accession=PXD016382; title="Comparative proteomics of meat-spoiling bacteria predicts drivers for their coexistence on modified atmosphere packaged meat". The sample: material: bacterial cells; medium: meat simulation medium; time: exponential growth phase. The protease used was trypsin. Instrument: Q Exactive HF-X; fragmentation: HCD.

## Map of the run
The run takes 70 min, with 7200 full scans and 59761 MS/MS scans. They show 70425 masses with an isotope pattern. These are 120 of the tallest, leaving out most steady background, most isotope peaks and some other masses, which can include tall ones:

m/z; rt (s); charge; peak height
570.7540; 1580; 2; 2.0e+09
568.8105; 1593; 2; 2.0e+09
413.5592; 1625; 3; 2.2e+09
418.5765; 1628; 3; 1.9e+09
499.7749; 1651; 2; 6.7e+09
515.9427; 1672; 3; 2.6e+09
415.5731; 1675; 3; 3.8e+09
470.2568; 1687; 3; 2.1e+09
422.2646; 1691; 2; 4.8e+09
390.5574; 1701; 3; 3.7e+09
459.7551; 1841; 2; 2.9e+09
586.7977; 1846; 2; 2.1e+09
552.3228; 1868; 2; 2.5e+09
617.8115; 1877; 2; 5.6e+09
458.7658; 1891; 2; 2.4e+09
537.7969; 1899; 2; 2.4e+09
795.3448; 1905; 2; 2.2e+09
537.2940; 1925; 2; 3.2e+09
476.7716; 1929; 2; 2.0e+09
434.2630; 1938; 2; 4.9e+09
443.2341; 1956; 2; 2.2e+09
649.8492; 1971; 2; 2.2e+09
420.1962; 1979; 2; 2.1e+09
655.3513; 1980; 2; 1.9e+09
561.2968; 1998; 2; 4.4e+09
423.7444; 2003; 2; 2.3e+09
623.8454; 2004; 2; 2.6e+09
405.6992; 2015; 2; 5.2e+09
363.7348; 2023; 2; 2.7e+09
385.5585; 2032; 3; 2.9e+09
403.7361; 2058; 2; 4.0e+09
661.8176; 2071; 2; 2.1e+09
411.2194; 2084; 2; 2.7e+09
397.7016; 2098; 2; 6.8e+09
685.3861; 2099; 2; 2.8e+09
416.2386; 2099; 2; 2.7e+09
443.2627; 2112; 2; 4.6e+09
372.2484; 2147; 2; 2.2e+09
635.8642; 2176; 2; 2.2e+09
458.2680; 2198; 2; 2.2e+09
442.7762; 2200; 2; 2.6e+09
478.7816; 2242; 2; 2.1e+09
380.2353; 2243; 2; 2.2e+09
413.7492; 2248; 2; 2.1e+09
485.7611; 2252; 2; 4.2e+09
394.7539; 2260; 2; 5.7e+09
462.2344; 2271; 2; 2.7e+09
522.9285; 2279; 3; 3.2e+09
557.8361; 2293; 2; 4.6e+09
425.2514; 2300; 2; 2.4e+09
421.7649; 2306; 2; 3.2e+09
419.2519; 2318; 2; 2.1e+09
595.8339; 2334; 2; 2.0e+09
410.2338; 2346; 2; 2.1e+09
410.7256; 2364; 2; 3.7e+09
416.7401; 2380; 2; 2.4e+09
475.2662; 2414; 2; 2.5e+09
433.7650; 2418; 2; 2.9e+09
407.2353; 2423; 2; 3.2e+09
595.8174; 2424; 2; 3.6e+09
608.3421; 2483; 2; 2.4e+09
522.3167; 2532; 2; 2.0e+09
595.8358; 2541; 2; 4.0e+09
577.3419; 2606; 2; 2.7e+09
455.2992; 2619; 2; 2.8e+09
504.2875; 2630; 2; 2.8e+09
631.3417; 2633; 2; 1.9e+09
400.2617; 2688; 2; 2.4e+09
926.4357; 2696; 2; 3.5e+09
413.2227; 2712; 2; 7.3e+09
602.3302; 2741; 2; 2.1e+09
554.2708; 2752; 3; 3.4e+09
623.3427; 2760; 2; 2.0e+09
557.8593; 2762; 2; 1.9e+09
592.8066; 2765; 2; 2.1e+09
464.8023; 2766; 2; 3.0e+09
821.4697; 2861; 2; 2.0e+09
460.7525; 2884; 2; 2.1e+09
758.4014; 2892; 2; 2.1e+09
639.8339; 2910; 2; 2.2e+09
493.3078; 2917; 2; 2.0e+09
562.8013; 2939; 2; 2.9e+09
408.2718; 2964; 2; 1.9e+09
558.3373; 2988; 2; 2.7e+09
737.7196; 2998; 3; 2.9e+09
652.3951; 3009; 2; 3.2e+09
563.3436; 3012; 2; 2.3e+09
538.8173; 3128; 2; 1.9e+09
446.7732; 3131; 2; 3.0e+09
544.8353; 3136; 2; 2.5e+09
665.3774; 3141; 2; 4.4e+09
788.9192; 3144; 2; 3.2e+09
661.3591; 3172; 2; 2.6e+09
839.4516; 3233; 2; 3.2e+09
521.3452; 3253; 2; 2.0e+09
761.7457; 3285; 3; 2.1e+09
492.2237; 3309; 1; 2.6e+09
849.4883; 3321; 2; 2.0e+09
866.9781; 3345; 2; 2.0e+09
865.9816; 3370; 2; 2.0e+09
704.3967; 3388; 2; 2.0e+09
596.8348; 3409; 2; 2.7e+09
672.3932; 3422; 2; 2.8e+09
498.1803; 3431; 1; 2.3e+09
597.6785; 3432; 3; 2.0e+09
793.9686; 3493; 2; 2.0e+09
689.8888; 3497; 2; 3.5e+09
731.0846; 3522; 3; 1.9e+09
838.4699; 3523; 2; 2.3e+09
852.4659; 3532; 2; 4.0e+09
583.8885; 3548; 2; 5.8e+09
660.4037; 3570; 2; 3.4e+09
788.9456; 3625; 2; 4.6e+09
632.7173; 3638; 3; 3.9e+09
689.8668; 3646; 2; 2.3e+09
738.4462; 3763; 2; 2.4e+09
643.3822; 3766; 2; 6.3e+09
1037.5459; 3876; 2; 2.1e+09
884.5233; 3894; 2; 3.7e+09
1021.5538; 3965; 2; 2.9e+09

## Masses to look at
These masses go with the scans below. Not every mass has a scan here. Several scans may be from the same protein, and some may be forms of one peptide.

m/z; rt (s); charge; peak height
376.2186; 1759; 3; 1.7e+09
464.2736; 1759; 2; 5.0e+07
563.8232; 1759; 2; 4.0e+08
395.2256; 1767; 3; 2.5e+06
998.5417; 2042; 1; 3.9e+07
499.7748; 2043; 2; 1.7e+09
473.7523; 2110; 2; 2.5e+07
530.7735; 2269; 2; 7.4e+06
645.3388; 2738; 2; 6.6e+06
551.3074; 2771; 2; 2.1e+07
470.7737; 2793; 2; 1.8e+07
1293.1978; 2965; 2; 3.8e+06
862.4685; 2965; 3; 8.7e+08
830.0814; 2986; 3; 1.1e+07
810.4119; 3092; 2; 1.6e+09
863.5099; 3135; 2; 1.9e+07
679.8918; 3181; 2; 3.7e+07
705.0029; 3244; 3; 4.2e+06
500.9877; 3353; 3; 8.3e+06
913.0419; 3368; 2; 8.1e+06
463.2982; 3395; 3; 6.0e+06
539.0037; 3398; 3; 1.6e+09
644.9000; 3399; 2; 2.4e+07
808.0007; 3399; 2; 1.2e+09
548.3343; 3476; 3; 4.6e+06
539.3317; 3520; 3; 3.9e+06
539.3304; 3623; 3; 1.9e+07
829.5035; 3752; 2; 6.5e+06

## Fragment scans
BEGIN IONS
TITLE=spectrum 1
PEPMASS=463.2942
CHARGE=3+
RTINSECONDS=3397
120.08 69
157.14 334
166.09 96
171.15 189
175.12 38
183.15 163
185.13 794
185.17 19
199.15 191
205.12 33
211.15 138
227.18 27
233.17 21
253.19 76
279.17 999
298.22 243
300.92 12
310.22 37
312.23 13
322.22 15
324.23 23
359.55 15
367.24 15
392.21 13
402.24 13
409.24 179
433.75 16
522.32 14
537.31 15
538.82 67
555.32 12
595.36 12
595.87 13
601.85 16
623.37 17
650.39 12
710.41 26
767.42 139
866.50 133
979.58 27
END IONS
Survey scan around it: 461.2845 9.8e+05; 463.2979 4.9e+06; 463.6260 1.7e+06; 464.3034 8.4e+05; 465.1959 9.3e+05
ID: VVLPIVGSTIPHR (0.99)
Protein: Small ribosomal subunit protein uS5 (rpsE, A0A1D2L5F4)
Fragment assignments: {"171.15": "a2+", "175.12": "y1+", "199.15": "b2+", "205.12": "y3++", "310.22": "VLP internal", "312.23": "b3+", "324.23": "LPI internal", "359.55": "y10+++", "367.24": "PIVG internal", "392.21": "y3-NH3+", "409.24": "y3+", "433.75": "y8++", "522.32": "y4+", "538.82": "y10++", "555.32": "PIVGST internal", "595.36": "y11++", "595.87": "y11++ M+1", "623.37": "y5+", "710.41": "y6+", "767.42": "y7+", "866.50": "y8+", "979.58": "y9+"}

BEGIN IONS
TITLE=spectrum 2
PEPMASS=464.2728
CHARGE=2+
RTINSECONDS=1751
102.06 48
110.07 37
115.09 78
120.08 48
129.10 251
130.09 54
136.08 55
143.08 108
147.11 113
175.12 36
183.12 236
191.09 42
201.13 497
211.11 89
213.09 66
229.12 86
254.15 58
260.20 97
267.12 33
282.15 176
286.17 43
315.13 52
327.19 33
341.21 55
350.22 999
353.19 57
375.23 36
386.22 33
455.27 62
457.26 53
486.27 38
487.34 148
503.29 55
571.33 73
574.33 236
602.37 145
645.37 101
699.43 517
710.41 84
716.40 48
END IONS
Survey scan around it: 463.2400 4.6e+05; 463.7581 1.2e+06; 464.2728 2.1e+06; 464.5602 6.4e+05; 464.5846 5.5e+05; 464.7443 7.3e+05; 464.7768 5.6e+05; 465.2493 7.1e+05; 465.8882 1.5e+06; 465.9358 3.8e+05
ID: EVPDAIRK (0.98)
Protein: Small ribosomal subunit protein uS5 (rpsE, A0A1D2L5F4)
Fragment assignments: {"102.06": "a1+", "129.10": "y1-H2O+", "130.09": "y1-NH3+", "147.11": "y1+", "201.13": "a2+", "211.11": "b2-H2O+", "213.09": "PD internal", "229.12": "b2+", "341.21": "y6-H2O++", "350.22": "y6++", "455.27": "precursor-H2O++", "487.34": "y4+", "602.37": "y5+", "699.43": "y6+"}

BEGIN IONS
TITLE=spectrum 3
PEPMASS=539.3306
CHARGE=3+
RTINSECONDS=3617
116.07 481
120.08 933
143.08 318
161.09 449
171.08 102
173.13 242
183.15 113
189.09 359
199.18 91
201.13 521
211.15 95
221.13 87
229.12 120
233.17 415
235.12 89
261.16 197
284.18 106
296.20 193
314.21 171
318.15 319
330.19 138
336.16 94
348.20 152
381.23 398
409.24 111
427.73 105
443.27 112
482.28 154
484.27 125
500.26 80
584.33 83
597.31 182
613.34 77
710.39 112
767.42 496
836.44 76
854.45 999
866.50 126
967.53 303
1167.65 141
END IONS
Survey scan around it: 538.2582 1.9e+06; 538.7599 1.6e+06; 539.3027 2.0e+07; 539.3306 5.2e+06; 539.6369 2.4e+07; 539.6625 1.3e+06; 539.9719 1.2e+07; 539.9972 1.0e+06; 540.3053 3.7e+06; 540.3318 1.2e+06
Compared with scan 1, this peptide measures about 228.11 Da heavier. The peaks in common include that scan's y3+, y7+ and y8+.
ID: N(deam)LVVLPIVGSTIPHR (0.75) / anything else (0.25)
Protein: Small ribosomal subunit protein uS5 (rpsE, A0A1D2L5F4), if the peptide is right
Fragment assignments: {"201.13": "a2+", "229.12": "b2+", "409.24": "y3+", "767.42": "y7+", "866.50": "y8+"}

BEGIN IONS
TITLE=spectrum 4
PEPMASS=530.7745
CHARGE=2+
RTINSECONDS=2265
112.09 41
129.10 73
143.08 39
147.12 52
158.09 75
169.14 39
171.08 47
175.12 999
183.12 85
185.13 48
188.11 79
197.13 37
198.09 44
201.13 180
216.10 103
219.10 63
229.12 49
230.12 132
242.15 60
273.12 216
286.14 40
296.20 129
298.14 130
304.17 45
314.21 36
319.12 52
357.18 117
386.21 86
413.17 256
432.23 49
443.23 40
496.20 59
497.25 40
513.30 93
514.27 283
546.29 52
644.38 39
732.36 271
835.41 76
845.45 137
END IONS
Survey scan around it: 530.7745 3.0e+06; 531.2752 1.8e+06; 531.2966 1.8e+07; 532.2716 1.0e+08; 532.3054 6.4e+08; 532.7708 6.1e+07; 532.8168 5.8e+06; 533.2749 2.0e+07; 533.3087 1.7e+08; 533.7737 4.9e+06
ID: NTLGELEER (0.99)
Protein: Small ribosomal subunit protein uS5 (rpsE, A0A1D2L5F4)
Fragment assignments: {"112.09": "immonium R-NH3", "158.09": "y1-NH3+", "175.12": "y1+", "188.11": "a2+", "198.09": "b2-H2O+", "216.10": "b2+", "304.17": "y2+", "386.21": "b4+", "497.25": "b5-H2O+", "546.29": "y4+", "732.36": "y6+", "845.45": "y7+"}

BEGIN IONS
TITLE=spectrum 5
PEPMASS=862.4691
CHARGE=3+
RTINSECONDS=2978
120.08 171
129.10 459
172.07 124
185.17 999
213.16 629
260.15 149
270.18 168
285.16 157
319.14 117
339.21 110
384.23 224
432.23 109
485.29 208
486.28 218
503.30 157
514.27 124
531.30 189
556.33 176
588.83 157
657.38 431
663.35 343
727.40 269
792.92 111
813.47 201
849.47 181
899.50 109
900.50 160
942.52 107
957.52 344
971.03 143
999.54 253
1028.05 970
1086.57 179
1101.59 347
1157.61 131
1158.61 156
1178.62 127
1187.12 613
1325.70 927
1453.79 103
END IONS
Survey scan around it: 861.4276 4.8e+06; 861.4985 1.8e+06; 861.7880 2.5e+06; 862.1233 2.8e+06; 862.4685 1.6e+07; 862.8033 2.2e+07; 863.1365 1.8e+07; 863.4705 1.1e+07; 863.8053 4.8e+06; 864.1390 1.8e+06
ID: VLGNFGGGSVLMKPAAEGSGVTAGGPVR (0.99)
Protein: Small ribosomal subunit protein uS5 (rpsE, A0A1D2L5F4)
Fragment assignments: {"120.08": "immonium F", "172.07": "GN internal", "185.17": "a2+", "213.16": "b2+", "260.15": "MK internal", "270.18": "b3+", "285.16": "LGN internal", "319.14": "GNF internal", "384.23": "b4+", "432.23": "LGNF internal", "485.29": "y5+", "503.30": "a5+", "514.27": "b5-NH3+", "531.30": "b5+", "556.33": "y6+", "657.38": "y7+", "663.35": "y15++", "727.40": "y16++", "792.92": "y17++", "813.47": "y9+", "849.47": "y18++", "900.50": "y10+", "942.52": "y20++", "957.52": "y11+", "971.03": "y21++", "999.54": "y22++", "1028.05": "y23++", "1086.57": "y12+", "1101.59": "y24++", "1157.61": "y13+", "1158.61": "y25++", "1187.12": "y26++", "1325.70": "y15+", "1453.79": "y16+"}

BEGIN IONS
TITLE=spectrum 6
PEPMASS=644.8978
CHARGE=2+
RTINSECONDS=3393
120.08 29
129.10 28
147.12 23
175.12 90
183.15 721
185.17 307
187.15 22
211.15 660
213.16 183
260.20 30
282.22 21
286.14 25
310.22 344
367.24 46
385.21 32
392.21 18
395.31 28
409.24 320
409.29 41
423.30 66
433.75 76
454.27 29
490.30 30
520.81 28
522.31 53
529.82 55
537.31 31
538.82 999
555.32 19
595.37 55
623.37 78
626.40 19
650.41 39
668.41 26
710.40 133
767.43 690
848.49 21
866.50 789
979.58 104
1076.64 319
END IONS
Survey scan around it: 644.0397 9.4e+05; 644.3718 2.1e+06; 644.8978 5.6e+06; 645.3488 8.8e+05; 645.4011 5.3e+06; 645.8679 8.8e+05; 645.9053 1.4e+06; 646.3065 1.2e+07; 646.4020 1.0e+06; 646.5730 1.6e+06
Against scan 1, this peptide measures about 99.08 Da lighter. Recurring here: that scan's y5+, y6+, y7+, y8+, y8++, y9+, y10++ and y11++.
ID: VLPIVGSTIPHR (0.99)
Protein: Small ribosomal subunit protein uS5 (rpsE, A0A1D2L5F4)
Fragment assignments: {"175.12": "y1+", "183.15": "LP-CO internal", "185.17": "a2+", "211.15": "LP internal", "213.16": "b2+", "282.22": "a3+", "310.22": "b3+", "367.24": "PIVG internal", "392.21": "y3-NH3+", "395.31": "a4+", "409.24": "y3+", "423.30": "b4+", "433.75": "y8++", "454.27": "PIVGS internal", "490.30": "y9++", "529.82": "y10-H2O++", "538.82": "y10++", "555.32": "PIVGST internal", "595.37": "y11++", "623.37": "y5+", "710.40": "y6+", "767.43": "y7+", "848.49": "y8-H2O+", "866.50": "y8+", "979.58": "y9+", "1076.64": "y10+"}

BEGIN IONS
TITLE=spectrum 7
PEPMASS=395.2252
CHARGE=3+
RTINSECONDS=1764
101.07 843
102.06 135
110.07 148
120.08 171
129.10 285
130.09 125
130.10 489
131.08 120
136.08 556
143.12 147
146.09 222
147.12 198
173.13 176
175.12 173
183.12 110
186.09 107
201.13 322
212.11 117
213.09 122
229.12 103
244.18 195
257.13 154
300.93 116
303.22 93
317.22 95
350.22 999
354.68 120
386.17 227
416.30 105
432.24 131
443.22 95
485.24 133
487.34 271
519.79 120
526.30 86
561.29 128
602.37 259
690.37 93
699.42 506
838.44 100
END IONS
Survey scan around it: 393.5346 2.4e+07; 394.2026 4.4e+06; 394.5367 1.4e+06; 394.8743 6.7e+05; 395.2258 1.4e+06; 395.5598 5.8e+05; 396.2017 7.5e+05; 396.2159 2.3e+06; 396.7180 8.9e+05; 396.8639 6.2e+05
Against scan 2, the neutral mass is about 256.12 Da heavier. Shared peaks include that scan's y1+, y4+, y5+, y6+ and y6++. Moved by the same mass: scan 2's b2+ to 485.24 (b4+ here).
ID: (cam)-AQEVPDAIRK (0.75) / anything else (0.25)
Protein: Small ribosomal subunit protein uS5 (rpsE, A0A1D2L5F4), if the peptide is right
Fragment assignments: {"101.07": "a1+", "102.06": "immonium E", "129.10": "y1-H2O+", "130.09": "y1-NH3+", "147.12": "y1+", "201.13": "EV-CO internal", "213.09": "PD internal", "229.12": "EV internal", "244.18": "y4++", "257.13": "b2+", "303.22": "y2+", "350.22": "y6++", "386.17": "b3+", "416.30": "y3+", "485.24": "b4+", "487.34": "y4+", "519.79": "y9-NH3++", "602.37": "y5+", "699.42": "y6+"}

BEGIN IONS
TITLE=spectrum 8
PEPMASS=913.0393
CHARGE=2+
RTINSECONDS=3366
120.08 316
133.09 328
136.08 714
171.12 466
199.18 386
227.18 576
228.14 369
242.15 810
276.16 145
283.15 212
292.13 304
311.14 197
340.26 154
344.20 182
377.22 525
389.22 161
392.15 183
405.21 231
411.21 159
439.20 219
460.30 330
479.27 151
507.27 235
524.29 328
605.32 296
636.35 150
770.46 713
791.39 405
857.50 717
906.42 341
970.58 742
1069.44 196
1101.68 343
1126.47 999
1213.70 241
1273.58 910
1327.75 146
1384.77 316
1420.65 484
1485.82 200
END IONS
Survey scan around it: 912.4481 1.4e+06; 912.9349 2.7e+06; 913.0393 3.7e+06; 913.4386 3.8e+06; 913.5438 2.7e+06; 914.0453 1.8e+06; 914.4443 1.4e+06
ID: LILTGNSGVLSPNVSVRV (0.90)
Protein: Iron-sulfur cluster biosynthesis family protein (CNY62_08015, A0A1D2LKT8)
Fragment assignments: {"199.18": "a2+", "227.18": "b2+", "340.26": "b3+", "460.30": "y4+", "770.46": "y7+", "857.50": "y8+", "970.58": "y9+", "1213.70": "y12+", "1327.75": "y13+", "1384.77": "y14+", "1485.82": "y15+"}
Looks chimeric with: LGAYFFGYDGESLEEK (2+, m/z 912.93): b2+ 171.12, b3+ 242.15, y2+ 276.16, y5+ 605.32, y7+ 791.39, y8+ 906.42, y11+ 1273.58, y12+ 1420.65

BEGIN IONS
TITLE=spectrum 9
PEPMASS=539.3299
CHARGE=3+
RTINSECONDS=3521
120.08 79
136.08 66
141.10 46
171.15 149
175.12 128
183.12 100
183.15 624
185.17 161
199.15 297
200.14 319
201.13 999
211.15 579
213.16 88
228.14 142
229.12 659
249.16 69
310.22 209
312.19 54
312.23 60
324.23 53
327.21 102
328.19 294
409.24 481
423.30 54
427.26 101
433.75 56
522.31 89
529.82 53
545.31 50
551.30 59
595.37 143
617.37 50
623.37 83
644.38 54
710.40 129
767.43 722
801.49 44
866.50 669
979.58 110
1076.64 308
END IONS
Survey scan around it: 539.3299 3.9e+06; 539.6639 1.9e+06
Compared with scan 1, this peptide measures about 228.11 Da heavier. The peaks in common include that scan's y3+, y5+, y6+, y7+, y8+, y8++, y9+ and y11++. Moved by the same mass: scan 1's b2+ to 427.26 (b4+ here).
ID: N(deam)LVVLPIVGSTIPHR (0.95)
Protein: Small ribosomal subunit protein uS5 (rpsE, A0A1D2L5F4)
Fragment assignments: {"171.15": "VV-CO internal", "175.12": "y1+", "183.15": "LP-CO internal", "185.17": "LV-CO internal", "199.15": "VV internal", "201.13": "a2+", "211.15": "LP internal", "213.16": "LV internal", "229.12": "b2+", "310.22": "VLP internal", "312.19": "y5++", "312.23": "LVV internal", "324.23": "LPI internal", "328.19": "b3+", "409.24": "y3+", "423.30": "VLPI internal", "427.26": "b4+", "433.75": "y8++", "529.82": "y10-H2O++", "595.37": "y11++", "623.37": "y5+", "710.40": "y6+", "767.43": "y7+", "866.50": "y8+", "979.58": "y9+", "1076.64": "y10+"}

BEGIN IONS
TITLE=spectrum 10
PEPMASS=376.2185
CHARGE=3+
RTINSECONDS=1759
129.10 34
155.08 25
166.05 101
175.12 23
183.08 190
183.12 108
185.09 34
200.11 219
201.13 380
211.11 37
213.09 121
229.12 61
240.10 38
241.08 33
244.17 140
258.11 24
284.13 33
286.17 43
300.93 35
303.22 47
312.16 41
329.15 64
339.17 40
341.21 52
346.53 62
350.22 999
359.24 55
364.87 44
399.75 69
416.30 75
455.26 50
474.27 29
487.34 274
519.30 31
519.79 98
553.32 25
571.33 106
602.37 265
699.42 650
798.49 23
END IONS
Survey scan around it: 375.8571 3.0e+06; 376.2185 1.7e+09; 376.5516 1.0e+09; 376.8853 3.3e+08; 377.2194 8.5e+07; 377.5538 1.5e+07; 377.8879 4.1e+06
Compared with scan 2, this peptide measures about 199.10 Da heavier. The two peak together, so the shorter may have broken off the longer in the ion source. The peaks in common include that scan's y4+, y5+, y6+ and y6++.
ID: AQEVPDAIRK (0.99)
Protein: Small ribosomal subunit protein uS5 (rpsE, A0A1D2L5F4)
Fragment assignments: {"129.10": "y1-H2O+", "183.08": "b2-NH3+", "185.09": "PD-CO internal", "200.11": "b2+", "201.13": "EV-CO internal", "211.11": "EV-H2O internal", "213.09": "PD internal", "229.12": "EV internal", "240.10": "QE-H2O internal", "244.17": "y4++", "258.11": "QE internal", "284.13": "PDA internal", "303.22": "y2+", "312.16": "VPD internal", "329.15": "b3+", "341.21": "y6-H2O++", "350.22": "y6++", "399.75": "y7++", "416.30": "y3+", "455.26": "y8-H2O++", "487.34": "y4+", "519.30": "y9-H2O++", "519.79": "y9-NH3++", "553.32": "PDAIR internal", "602.37": "y5+", "699.42": "y6+", "798.49": "y7+"}

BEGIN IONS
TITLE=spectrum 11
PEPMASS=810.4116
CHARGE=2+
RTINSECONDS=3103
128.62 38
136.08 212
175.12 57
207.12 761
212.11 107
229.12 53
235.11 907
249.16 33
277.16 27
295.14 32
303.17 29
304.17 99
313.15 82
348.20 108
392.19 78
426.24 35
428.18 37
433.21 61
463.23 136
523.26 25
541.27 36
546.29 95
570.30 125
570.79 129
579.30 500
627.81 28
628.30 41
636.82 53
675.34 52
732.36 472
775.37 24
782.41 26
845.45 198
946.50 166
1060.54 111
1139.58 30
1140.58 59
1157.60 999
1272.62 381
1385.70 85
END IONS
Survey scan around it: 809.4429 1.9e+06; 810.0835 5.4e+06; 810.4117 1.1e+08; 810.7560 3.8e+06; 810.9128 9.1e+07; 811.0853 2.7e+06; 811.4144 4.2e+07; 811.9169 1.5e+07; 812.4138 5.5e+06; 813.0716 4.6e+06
Relative to scan 4, the neutral mass is about 559.27 Da heavier. The peaks in common include that scan's y1+, y2+, y4+, y6+ and y7+. Shifted by that mass: scan 4's b2+ to 775.37 (b7+ here).
ID: AYIDPNTLGELEER (0.99)
Protein: Small ribosomal subunit protein uS5 (rpsE, A0A1D2L5F4)
Fragment assignments: {"136.08": "immonium Y", "175.12": "y1+", "207.12": "a2+", "212.11": "PN internal", "229.12": "ID internal", "235.11": "b2+", "249.16": "YI-CO internal", "277.16": "YI internal", "295.14": "PNT-H2O internal", "304.17": "y2+", "313.15": "PNT internal", "348.20": "b3+", "392.19": "YID internal", "426.24": "PNTL internal", "428.18": "DPNT internal", "433.21": "y3+", "463.23": "b4+", "546.29": "y4+", "570.30": "y10-H2O++", "570.79": "y10-NH3++", "579.30": "y10++", "627.81": "y11-H2O++", "628.30": "y11-NH3++", "636.82": "y11++", "675.34": "y5+", "732.36": "y6+", "775.37": "b7+", "845.45": "y7+", "946.50": "y8+", "1060.54": "y9+", "1139.58": "y10-H2O+", "1140.58": "y10-NH3+", "1157.60": "y10+", "1272.62": "y11+", "1385.70": "y12+"}

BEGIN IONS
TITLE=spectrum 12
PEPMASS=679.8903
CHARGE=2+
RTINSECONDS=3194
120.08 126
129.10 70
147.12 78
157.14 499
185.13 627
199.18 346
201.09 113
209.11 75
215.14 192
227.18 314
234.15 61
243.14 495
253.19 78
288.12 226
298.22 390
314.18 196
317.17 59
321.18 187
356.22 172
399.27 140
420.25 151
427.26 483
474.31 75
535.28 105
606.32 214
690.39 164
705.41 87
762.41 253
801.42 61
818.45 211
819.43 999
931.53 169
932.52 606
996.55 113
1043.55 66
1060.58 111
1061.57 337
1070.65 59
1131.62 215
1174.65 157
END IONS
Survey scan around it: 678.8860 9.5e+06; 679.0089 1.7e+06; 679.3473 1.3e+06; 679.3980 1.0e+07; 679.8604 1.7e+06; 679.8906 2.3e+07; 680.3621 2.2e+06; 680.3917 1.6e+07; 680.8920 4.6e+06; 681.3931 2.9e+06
ID: AILELGGVADVSSK (0.99)
Protein: Small ribosomal subunit protein uS5 (rpsE, A0A1D2L5F4)
Fragment assignments: {"129.10": "y1-H2O+", "147.12": "y1+", "157.14": "a2+", "185.13": "b2+", "199.18": "IL-CO internal", "215.14": "LE-CO internal", "227.18": "IL internal", "234.15": "y2+", "243.14": "LE internal", "298.22": "b3+", "321.18": "y3+", "356.22": "ILE internal", "399.27": "a4+", "420.25": "y4+", "427.26": "b4+", "535.28": "y5+", "606.32": "y6+", "762.41": "y8+", "801.42": "y9-H2O+", "819.43": "y9+", "932.52": "y10+", "1043.55": "y11-H2O+", "1061.57": "y11+", "1174.65": "y12+"}

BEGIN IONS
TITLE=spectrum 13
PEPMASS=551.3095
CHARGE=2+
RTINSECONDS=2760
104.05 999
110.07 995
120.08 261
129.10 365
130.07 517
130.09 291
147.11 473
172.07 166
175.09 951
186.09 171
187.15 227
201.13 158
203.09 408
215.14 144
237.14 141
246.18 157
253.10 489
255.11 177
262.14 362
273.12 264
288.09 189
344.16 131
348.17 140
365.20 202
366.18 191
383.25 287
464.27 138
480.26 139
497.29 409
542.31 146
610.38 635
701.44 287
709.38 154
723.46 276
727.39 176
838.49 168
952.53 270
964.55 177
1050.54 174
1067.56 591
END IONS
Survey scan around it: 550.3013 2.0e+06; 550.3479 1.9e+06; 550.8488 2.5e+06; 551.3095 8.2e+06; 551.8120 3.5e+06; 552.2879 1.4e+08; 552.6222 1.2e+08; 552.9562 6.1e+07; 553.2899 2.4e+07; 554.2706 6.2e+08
ID: HDIITFIDK (0.99)
Protein: acylphosphatase (acyP, A0A1D2LZE8)
Fragment assignments: {"110.07": "immonium H", "120.08": "immonium F", "129.10": "y1-H2O+", "130.09": "y1-NH3+", "147.11": "y1+", "253.10": "b2+", "262.14": "y2+", "348.17": "b3-H2O+", "366.18": "b3+", "542.31": "precursor-H2O++", "709.38": "b6-H2O+", "727.39": "b6+", "964.55": "y8+"}
Looks chimeric with: MAGNTLDNDILNHVK (3+, m/z 552.29): b2+ 203.09, y2+ 246.18, y3+ 383.25, y4+ 497.29, y5+ 610.38, y6+ 723.46, y7+ 838.49, y8+ 952.53, y9+ 1067.56

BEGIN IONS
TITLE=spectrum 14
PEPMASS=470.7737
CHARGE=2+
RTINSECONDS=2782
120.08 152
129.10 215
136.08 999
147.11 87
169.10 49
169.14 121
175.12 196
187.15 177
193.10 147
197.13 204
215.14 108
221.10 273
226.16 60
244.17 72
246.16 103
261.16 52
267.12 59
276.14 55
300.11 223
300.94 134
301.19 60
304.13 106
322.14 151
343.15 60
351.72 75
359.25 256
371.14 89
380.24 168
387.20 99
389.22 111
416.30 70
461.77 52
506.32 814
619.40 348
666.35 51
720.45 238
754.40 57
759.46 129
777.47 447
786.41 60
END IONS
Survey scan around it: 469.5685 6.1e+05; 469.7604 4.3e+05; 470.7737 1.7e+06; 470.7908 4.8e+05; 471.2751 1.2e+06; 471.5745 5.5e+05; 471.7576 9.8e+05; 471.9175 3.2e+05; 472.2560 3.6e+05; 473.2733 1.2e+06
ID: YGTLFIAR (0.99)
Protein: acylphosphatase (acyP, A0A1D2LZE8)
Fragment assignments: {"120.08": "immonium F", "136.08": "immonium Y", "175.12": "y1+", "187.15": "TL-CO internal", "193.10": "a2+", "197.13": "TL-H2O internal", "215.14": "TL internal", "221.10": "b2+", "246.16": "y2+", "261.16": "LF internal", "304.13": "b3-H2O+", "322.14": "b3+", "351.72": "y6-H2O++", "359.25": "y3+", "380.24": "y7-H2O++", "461.77": "precursor-H2O++", "506.32": "y4+", "619.40": "y5+", "720.45": "y6+", "759.46": "y7-H2O+", "777.47": "y7+"}

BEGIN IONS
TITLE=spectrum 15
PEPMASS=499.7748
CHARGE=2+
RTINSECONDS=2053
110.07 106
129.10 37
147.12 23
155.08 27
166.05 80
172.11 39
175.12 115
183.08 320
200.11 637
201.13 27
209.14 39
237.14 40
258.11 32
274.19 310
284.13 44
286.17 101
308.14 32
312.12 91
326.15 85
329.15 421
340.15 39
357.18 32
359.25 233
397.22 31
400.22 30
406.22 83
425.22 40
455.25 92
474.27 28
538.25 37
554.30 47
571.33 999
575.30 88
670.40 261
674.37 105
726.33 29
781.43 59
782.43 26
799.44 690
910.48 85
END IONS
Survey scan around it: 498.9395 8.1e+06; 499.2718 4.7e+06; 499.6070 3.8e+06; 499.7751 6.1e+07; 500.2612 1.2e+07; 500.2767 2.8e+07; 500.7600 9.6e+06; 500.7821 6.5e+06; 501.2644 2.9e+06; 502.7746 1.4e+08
Relative to scan 10, this peptide measures about 128.10 Da lighter. The peaks in common include scan 10's b2+ and b3+. Shifted by that mass, divided by the ion's charge: that scan's y2+ to 175.12 (y1+ here), y4+ to 359.25 (y3+ here), y5+ to 474.27 (y4+ here), y6+ to 571.33 (y5+ here), y6++ to 286.17 (y5++ here).
ID: AQEVPDAIR (0.99)
Protein: Small ribosomal subunit protein uS5 (rpsE, A0A1D2L5F4)
Fragment assignments: {"172.11": "a2+", "175.12": "y1+", "183.08": "b2-NH3+", "200.11": "b2+", "258.11": "QE internal", "284.13": "PDA internal", "286.17": "y5++", "312.12": "b3-NH3+", "329.15": "b3+", "357.18": "QEV internal", "359.25": "y3+", "400.22": "y7++", "455.25": "y8-H2O++", "474.27": "y4+", "554.30": "y5-NH3+", "571.33": "y5+", "670.40": "y6+", "781.43": "y7-H2O+", "799.44": "y7+", "910.48": "y8-NH3+"}

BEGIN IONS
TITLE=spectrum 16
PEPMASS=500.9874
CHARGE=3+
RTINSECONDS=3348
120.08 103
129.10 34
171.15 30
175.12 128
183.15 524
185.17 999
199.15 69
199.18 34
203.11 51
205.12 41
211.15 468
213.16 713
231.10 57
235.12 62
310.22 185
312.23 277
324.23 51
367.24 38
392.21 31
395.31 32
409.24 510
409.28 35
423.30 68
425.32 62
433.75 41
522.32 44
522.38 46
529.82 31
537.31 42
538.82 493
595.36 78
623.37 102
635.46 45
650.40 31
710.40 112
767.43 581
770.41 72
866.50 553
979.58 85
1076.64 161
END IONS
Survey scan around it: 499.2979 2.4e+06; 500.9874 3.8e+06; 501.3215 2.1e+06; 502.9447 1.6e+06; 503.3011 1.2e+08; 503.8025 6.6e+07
Against scan 1, the neutral mass is about 113.08 Da heavier. Recurring here: that scan's y5+, y6+, y7+, y8+, y8++, y9+, y10++ and y11++. Shifted by that mass: scan 1's b2+ to 312.23 (b3+ here), b3+ to 425.32 (b4+ here).
ID: LVVLPIVGSTIPHR (0.99)
Protein: Small ribosomal subunit protein uS5 (rpsE, A0A1D2L5F4)
Fragment assignments: {"171.15": "VV-CO internal", "175.12": "y1+", "183.15": "LP-CO internal", "185.17": "a2+", "199.15": "VV internal", "205.12": "y3++", "211.15": "LP internal", "213.16": "b2+", "235.12": "PH internal", "310.22": "VLP internal", "312.23": "b3+", "324.23": "LPI internal", "367.24": "PIVG internal", "392.21": "y3-NH3+", "409.24": "y3+", "409.28": "VVLP internal", "423.30": "VLPI internal", "425.32": "b4+", "433.75": "y8++", "522.32": "y4+", "529.82": "y10-H2O++", "538.82": "y10++", "595.36": "y11++", "623.37": "y5+", "635.46": "b6+", "710.40": "y6+", "767.43": "y7+", "866.50": "y8+", "979.58": "y9+", "1076.64": "y10+"}

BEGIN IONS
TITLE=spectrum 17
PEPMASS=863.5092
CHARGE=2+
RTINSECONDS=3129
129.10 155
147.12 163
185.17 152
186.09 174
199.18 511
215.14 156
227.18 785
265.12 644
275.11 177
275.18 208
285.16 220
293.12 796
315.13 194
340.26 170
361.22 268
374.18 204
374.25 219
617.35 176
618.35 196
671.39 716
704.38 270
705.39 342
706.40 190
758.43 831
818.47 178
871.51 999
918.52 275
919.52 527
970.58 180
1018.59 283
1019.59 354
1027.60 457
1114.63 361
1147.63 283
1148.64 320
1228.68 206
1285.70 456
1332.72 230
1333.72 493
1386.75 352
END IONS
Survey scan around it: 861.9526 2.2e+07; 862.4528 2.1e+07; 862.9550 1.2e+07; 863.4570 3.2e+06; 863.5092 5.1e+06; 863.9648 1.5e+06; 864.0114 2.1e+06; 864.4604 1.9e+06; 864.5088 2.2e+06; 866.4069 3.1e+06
Relative to scan 8, the neutral mass is about 99.06 Da lighter. Recurring here: scan 8's b2+ and b3+. Shifted by that mass: scan 8's y7+ to 671.39 (y6+ here), y8+ to 758.43 (y7+ here), y9+ to 871.51 (y8+ here), y12+ to 1114.63 (y11+ here), y13+ to 1228.68 (y12+ here).
ID: LILTGNSGVLSPNVSVR (0.99)
Protein: Iron-sulfur cluster biosynthesis family protein (CNY62_08015, A0A1D2LKT8)
Fragment assignments: {"199.18": "a2+", "215.14": "LT internal", "227.18": "b2+", "340.26": "b3+", "361.22": "y3+", "671.39": "y6+", "758.43": "y7+", "871.51": "y8+", "970.58": "y9+", "1027.60": "y10+", "1114.63": "y11+", "1228.68": "y12+", "1285.70": "y13+", "1386.75": "y14+"}
Looks chimeric with: EYVGQEVTLSGWVQK (2+, m/z 861.95): y1+ 147.12, y2+ 275.18, b2+ 293.12, y3+ 374.25, y5+ 617.35, y6+ 704.38, y8+ 918.52

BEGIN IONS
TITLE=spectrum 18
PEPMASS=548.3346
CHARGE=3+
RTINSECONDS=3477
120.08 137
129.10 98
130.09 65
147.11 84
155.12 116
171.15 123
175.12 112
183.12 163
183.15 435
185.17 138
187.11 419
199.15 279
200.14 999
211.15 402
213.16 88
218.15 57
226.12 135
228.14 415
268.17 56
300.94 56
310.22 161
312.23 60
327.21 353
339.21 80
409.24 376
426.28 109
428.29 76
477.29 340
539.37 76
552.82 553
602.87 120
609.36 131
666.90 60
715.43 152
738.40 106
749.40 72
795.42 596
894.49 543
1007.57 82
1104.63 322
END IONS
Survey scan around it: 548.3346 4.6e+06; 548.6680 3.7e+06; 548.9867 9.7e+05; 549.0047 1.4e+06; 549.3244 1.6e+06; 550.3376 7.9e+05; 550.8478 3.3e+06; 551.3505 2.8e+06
ID: NLVVLPIVGS(fo)TIPHR (0.60) / NLVVLPIVGST(fo)IPHR (0.30)
Protein: Small ribosomal subunit protein uS5 (rpsE, A0A1D2L5F4)
Fragment assignments for the first candidate: {"171.15": "VV-CO internal", "175.12": "y1+", "183.15": "LP-CO internal", "185.17": "LV-CO internal", "199.15": "VV internal", "200.14": "a2+", "211.15": "LP internal", "213.16": "LV internal", "228.14": "b2+", "310.22": "VLP internal", "312.23": "LVV internal", "327.21": "b3+", "409.24": "y3+", "426.28": "b4+", "539.37": "b5+", "552.82": "y10++", "609.36": "y11++", "738.40": "y6+", "795.42": "y7+", "894.49": "y8+", "1007.57": "y9+", "1104.63": "y10+"}

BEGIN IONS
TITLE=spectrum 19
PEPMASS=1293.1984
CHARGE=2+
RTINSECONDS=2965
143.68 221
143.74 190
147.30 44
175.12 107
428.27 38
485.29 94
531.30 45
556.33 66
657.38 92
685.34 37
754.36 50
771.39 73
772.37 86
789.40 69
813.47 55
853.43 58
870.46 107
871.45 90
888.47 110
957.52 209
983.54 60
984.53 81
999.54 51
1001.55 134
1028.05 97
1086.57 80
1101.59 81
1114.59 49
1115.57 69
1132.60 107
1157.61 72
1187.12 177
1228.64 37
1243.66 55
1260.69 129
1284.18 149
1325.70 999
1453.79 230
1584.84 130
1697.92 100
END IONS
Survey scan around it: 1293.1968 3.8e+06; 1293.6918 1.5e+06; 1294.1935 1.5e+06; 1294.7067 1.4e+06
The same neutral mass as scan 5, at another charge and at about the same time. The peaks in common include that scan's y12+, y13+, y15+, y16+, y22++, y23++, y24++ and y26++.
ID: VLGNFGGGSVLMKPAAEGSGVTAGGPVR (0.99)
Protein: Small ribosomal subunit protein uS5 (rpsE, A0A1D2L5F4)
Fragment assignments: {"175.12": "y1+", "428.27": "y4+", "485.29": "y5+", "531.30": "b5+", "556.33": "y6+", "657.38": "y7+", "685.34": "b8-NH3+", "771.39": "b9-H2O+", "772.37": "b9-NH3+", "789.40": "b9+", "813.47": "y9+", "870.46": "b10-H2O+", "871.45": "b10-NH3+", "888.47": "b10+", "957.52": "y11+", "983.54": "b11-H2O+", "984.53": "b11-NH3+", "999.54": "y22++", "1001.55": "b11+", "1028.05": "y23++", "1086.57": "y12+", "1101.59": "y24++", "1114.59": "b12-H2O+", "1115.57": "b12-NH3+", "1132.60": "b12+", "1157.61": "y13+", "1187.12": "y26++", "1228.64": "y14+", "1243.66": "y27++", "1260.69": "b13+", "1284.18": "precursor-H2O++", "1325.70": "y15+", "1453.79": "y16+", "1584.84": "y17+", "1697.92": "y18+"}

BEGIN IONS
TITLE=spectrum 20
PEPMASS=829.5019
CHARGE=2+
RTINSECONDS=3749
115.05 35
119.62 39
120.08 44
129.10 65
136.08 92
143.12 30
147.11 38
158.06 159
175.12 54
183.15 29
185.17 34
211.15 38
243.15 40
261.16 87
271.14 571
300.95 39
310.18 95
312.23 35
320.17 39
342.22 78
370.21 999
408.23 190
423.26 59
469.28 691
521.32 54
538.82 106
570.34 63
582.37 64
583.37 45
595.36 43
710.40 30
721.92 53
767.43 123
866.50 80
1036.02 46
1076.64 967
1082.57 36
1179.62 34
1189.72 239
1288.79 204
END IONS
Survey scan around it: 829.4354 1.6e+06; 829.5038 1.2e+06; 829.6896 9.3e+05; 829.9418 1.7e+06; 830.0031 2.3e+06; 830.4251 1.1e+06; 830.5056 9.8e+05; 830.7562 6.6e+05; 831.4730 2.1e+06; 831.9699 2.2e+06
Relative to scan 9, the neutral mass is about 42.02 Da heavier. Recurring here: scan 9's y1+, y6+, y7+, y8+, y10+ and y11++. Moved by the same mass: scan 9's b2+ to 271.14, b3+ to 370.21, b4+ to 469.28.
ID: (carb)-NLVVLPIVGSTIPHR (0.90)
Protein: Small ribosomal subunit protein uS5 (rpsE, A0A1D2L5F4)
Fragment assignments: {"158.06": "b1+", "175.12": "y1+", "183.15": "LP-CO internal", "211.15": "LP internal", "243.15": "a2+", "271.14": "b2+", "312.23": "LVV internal", "342.22": "a3+", "370.21": "b3+", "469.28": "b4+", "538.82": "y10++", "582.37": "b5+", "595.36": "y11++", "710.40": "y6+", "767.43": "y7+", "866.50": "y8+", "1076.64": "y10+", "1189.72": "y11+", "1288.79": "y12+"}

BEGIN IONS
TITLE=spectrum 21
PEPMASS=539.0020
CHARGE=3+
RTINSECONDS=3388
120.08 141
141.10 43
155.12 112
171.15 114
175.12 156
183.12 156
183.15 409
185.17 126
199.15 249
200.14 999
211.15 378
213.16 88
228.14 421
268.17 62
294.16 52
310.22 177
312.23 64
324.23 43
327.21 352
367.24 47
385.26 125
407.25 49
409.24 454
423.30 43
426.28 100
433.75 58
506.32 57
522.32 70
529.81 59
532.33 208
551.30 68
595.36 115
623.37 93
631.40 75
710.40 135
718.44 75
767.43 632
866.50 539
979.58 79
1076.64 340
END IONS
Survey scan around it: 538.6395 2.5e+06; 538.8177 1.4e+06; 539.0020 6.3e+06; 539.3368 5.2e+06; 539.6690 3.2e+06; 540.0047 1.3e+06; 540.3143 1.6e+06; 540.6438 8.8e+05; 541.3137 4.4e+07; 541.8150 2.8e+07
Against scan 9, this peptide measures about 0.98 Da lighter. Recurring here: scan 9's y5+, y6+, y7+, y8+, y8++, y9+, y10+ and y11++. Moved by the same mass: that scan's b2+ to 228.14, b3+ to 327.21, b4+ to 426.28.
ID: NLVVLPIVGSTIPHR (0.99)
Protein: Small ribosomal subunit protein uS5 (rpsE, A0A1D2L5F4)
Fragment assignments: {"171.15": "VV-CO internal", "175.12": "y1+", "183.15": "LP-CO internal", "185.17": "LV-CO internal", "199.15": "VV internal", "200.14": "a2+", "211.15": "LP internal", "213.16": "LV internal", "228.14": "b2+", "310.22": "VLP internal", "312.23": "LVV internal", "324.23": "LPI internal", "327.21": "b3+", "367.24": "PIVG internal", "409.24": "y3+", "423.30": "VLPI internal", "426.28": "b4+", "433.75": "y8++", "529.81": "y10-H2O++", "595.36": "y11++", "623.37": "y5+", "710.40": "y6+", "767.43": "y7+", "866.50": "y8+", "979.58": "y9+", "1076.64": "y10+"}

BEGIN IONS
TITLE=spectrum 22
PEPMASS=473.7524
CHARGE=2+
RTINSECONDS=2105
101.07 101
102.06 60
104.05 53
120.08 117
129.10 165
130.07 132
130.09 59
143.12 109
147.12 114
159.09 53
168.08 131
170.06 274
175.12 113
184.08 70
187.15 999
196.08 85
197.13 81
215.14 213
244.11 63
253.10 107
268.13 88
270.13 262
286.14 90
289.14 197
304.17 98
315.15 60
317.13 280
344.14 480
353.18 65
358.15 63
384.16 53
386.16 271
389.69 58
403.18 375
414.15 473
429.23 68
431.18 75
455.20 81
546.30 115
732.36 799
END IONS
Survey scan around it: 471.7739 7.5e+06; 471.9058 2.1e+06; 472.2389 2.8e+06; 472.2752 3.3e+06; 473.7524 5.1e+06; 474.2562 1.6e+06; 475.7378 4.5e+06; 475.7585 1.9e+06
Relative to scan 4, this peptide measures about 114.04 Da lighter. Shared peaks include that scan's y1+, y2+, y4+ and y6+.
ID: TLGELEER (0.95)
Protein: Small ribosomal subunit protein uS5 (rpsE, A0A1D2L5F4)
Fragment assignments: {"102.06": "immonium E", "175.12": "y1+", "187.15": "a2+", "197.13": "b2-H2O+", "215.14": "b2+", "304.17": "y2+", "546.30": "y4+", "732.36": "y6+"}

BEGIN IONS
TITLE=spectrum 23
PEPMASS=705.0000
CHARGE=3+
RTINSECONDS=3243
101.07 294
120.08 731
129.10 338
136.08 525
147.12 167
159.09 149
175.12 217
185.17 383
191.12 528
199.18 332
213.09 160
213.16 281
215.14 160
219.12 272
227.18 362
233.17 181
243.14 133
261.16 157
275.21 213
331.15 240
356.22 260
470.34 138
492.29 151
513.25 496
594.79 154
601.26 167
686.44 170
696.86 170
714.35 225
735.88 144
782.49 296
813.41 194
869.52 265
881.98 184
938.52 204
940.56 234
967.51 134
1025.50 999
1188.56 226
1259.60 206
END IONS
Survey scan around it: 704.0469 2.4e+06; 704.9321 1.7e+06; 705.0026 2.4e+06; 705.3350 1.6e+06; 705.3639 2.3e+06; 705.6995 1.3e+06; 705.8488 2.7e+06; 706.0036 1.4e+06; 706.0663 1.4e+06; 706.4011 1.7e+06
ID: AFQTFC(cam)VAYPDVLEC(cam)HR (0.99)
Protein: Lrp/AsnC family transcriptional regulator (CNY62_11590, A0A1D2L906)
Fragment assignments: {"101.07": "immonium Q", "120.08": "immonium F", "136.08": "immonium Y", "175.12": "y1+", "185.17": "VL-CO internal", "191.12": "a2+", "213.09": "PD internal", "213.16": "VL internal", "215.14": "LE-CO internal", "219.12": "b2+", "243.14": "LE internal", "331.15": "C(cam)VA internal", "513.25": "y8++", "594.79": "y9++", "601.26": "y4+", "714.35": "y5+", "813.41": "y6+", "1025.50": "y8+", "1188.56": "y9+", "1259.60": "y10+"}
Looks chimeric with: LLELASPSQPLLK (2+, m/z 704.93): y1+ 147.12, b2+ 227.18, b3+ 356.22, y4+ 470.34, y7+ 782.49, y8+ 869.52, y9+ 940.56

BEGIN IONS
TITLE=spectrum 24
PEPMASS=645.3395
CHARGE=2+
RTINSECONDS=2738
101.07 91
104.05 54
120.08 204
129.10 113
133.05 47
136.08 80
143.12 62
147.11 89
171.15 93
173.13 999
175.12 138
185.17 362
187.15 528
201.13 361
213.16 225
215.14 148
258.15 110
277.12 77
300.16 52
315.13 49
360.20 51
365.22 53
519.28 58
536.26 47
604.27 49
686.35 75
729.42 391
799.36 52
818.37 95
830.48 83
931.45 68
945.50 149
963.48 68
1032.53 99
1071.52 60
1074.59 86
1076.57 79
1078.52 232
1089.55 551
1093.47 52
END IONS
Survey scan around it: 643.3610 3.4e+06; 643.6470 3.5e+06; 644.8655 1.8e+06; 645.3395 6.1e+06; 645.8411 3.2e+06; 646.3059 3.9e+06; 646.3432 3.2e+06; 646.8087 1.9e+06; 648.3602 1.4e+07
ID: SLGSS(fo)TPINMVR (0.85) / anything else (0.15)
Protein: Small ribosomal subunit protein uS5 (rpsE, A0A1D2L5F4)
Fragment assignments: {"104.05": "immonium M", "173.13": "a2+", "175.12": "y1+", "201.13": "b2+", "258.15": "b3+", "365.22": "y6++", "519.28": "y4+", "729.42": "y6+", "830.48": "y7+", "945.50": "y8+", "1032.53": "y9+", "1089.55": "y10+"}

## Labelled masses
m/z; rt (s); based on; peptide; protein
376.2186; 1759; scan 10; AQEVPDAIRK; rpsE
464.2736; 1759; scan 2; EVPDAIRK; rpsE
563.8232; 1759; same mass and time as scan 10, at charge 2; AQEVPDAIRK; rpsE
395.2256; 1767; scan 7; (cam)-AQEVPDAIRK (uncertain); rpsE, if the peptide is right
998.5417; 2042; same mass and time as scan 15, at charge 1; AQEVPDAIR; rpsE
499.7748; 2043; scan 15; AQEVPDAIR; rpsE
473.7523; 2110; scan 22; TLGELEER; rpsE
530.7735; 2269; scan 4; NTLGELEER; rpsE
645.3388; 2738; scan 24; SLGSS(fo)TPINMVR; rpsE
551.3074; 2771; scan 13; HDIITFIDK; acyP
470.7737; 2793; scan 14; YGTLFIAR; acyP
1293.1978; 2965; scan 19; VLGNFGGGSVLMKPAAEGSGVTAGGPVR; rpsE
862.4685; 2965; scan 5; VLGNFGGGSVLMKPAAEGSGVTAGGPVR; rpsE
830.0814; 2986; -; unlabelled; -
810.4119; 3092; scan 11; AYIDPNTLGELEER; rpsE
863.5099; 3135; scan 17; LILTGNSGVLSPNVSVR; Iron-sulfur cluster biosynthesis family protein (A0A1D2LKT8)
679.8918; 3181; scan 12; AILELGGVADVSSK; rpsE
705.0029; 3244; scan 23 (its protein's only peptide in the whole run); AFQTFC(cam)VAYPDVLEC(cam)HR; Lrp/AsnC family transcriptional regulator (A0A1D2L906) (rests on one peptide)
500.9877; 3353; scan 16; LVVLPIVGSTIPHR; rpsE
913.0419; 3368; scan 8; LILTGNSGVLSPNVSVRV; Iron-sulfur cluster biosynthesis family protein (A0A1D2LKT8)
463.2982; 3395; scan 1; VVLPIVGSTIPHR; rpsE
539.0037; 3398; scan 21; NLVVLPIVGSTIPHR; rpsE
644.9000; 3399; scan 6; VLPIVGSTIPHR; rpsE
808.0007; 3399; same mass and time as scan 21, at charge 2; NLVVLPIVGSTIPHR; rpsE
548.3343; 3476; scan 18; NLVVLPIVGS(fo)TIPHR (site uncertain); rpsE
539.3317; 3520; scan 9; N(deam)LVVLPIVGSTIPHR; rpsE
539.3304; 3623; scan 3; N(deam)LVVLPIVGSTIPHR (uncertain); rpsE, if the peptide is right
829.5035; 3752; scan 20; (carb)-NLVVLPIVGSTIPHR; rpsE

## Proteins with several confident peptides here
- Scans 1, 2, 4, 5, 6, 9, 10, 11, 12, 15, 16, 18, 19, 20, 21, 22 and 24: 13 peptides of Small ribosomal subunit protein uS5 (rpsE, A0A1D2L5F4). These scans cover residues 2-15, 54-63 and 71-139 of its 167 residues. Scans 3 and 7 may belong here too.
- Scans 8 and 17: 2 peptides of Iron-sulfur cluster biosynthesis family protein (CNY62_08015, A0A1D2LKT8). These scans cover residues 90-107 of its 107 residues.
- Scans 13 and 14: 2 peptides of acylphosphatase (acyP, A0A1D2LZE8). These scans cover residues 22-29 and 54-62 of its 94 residues.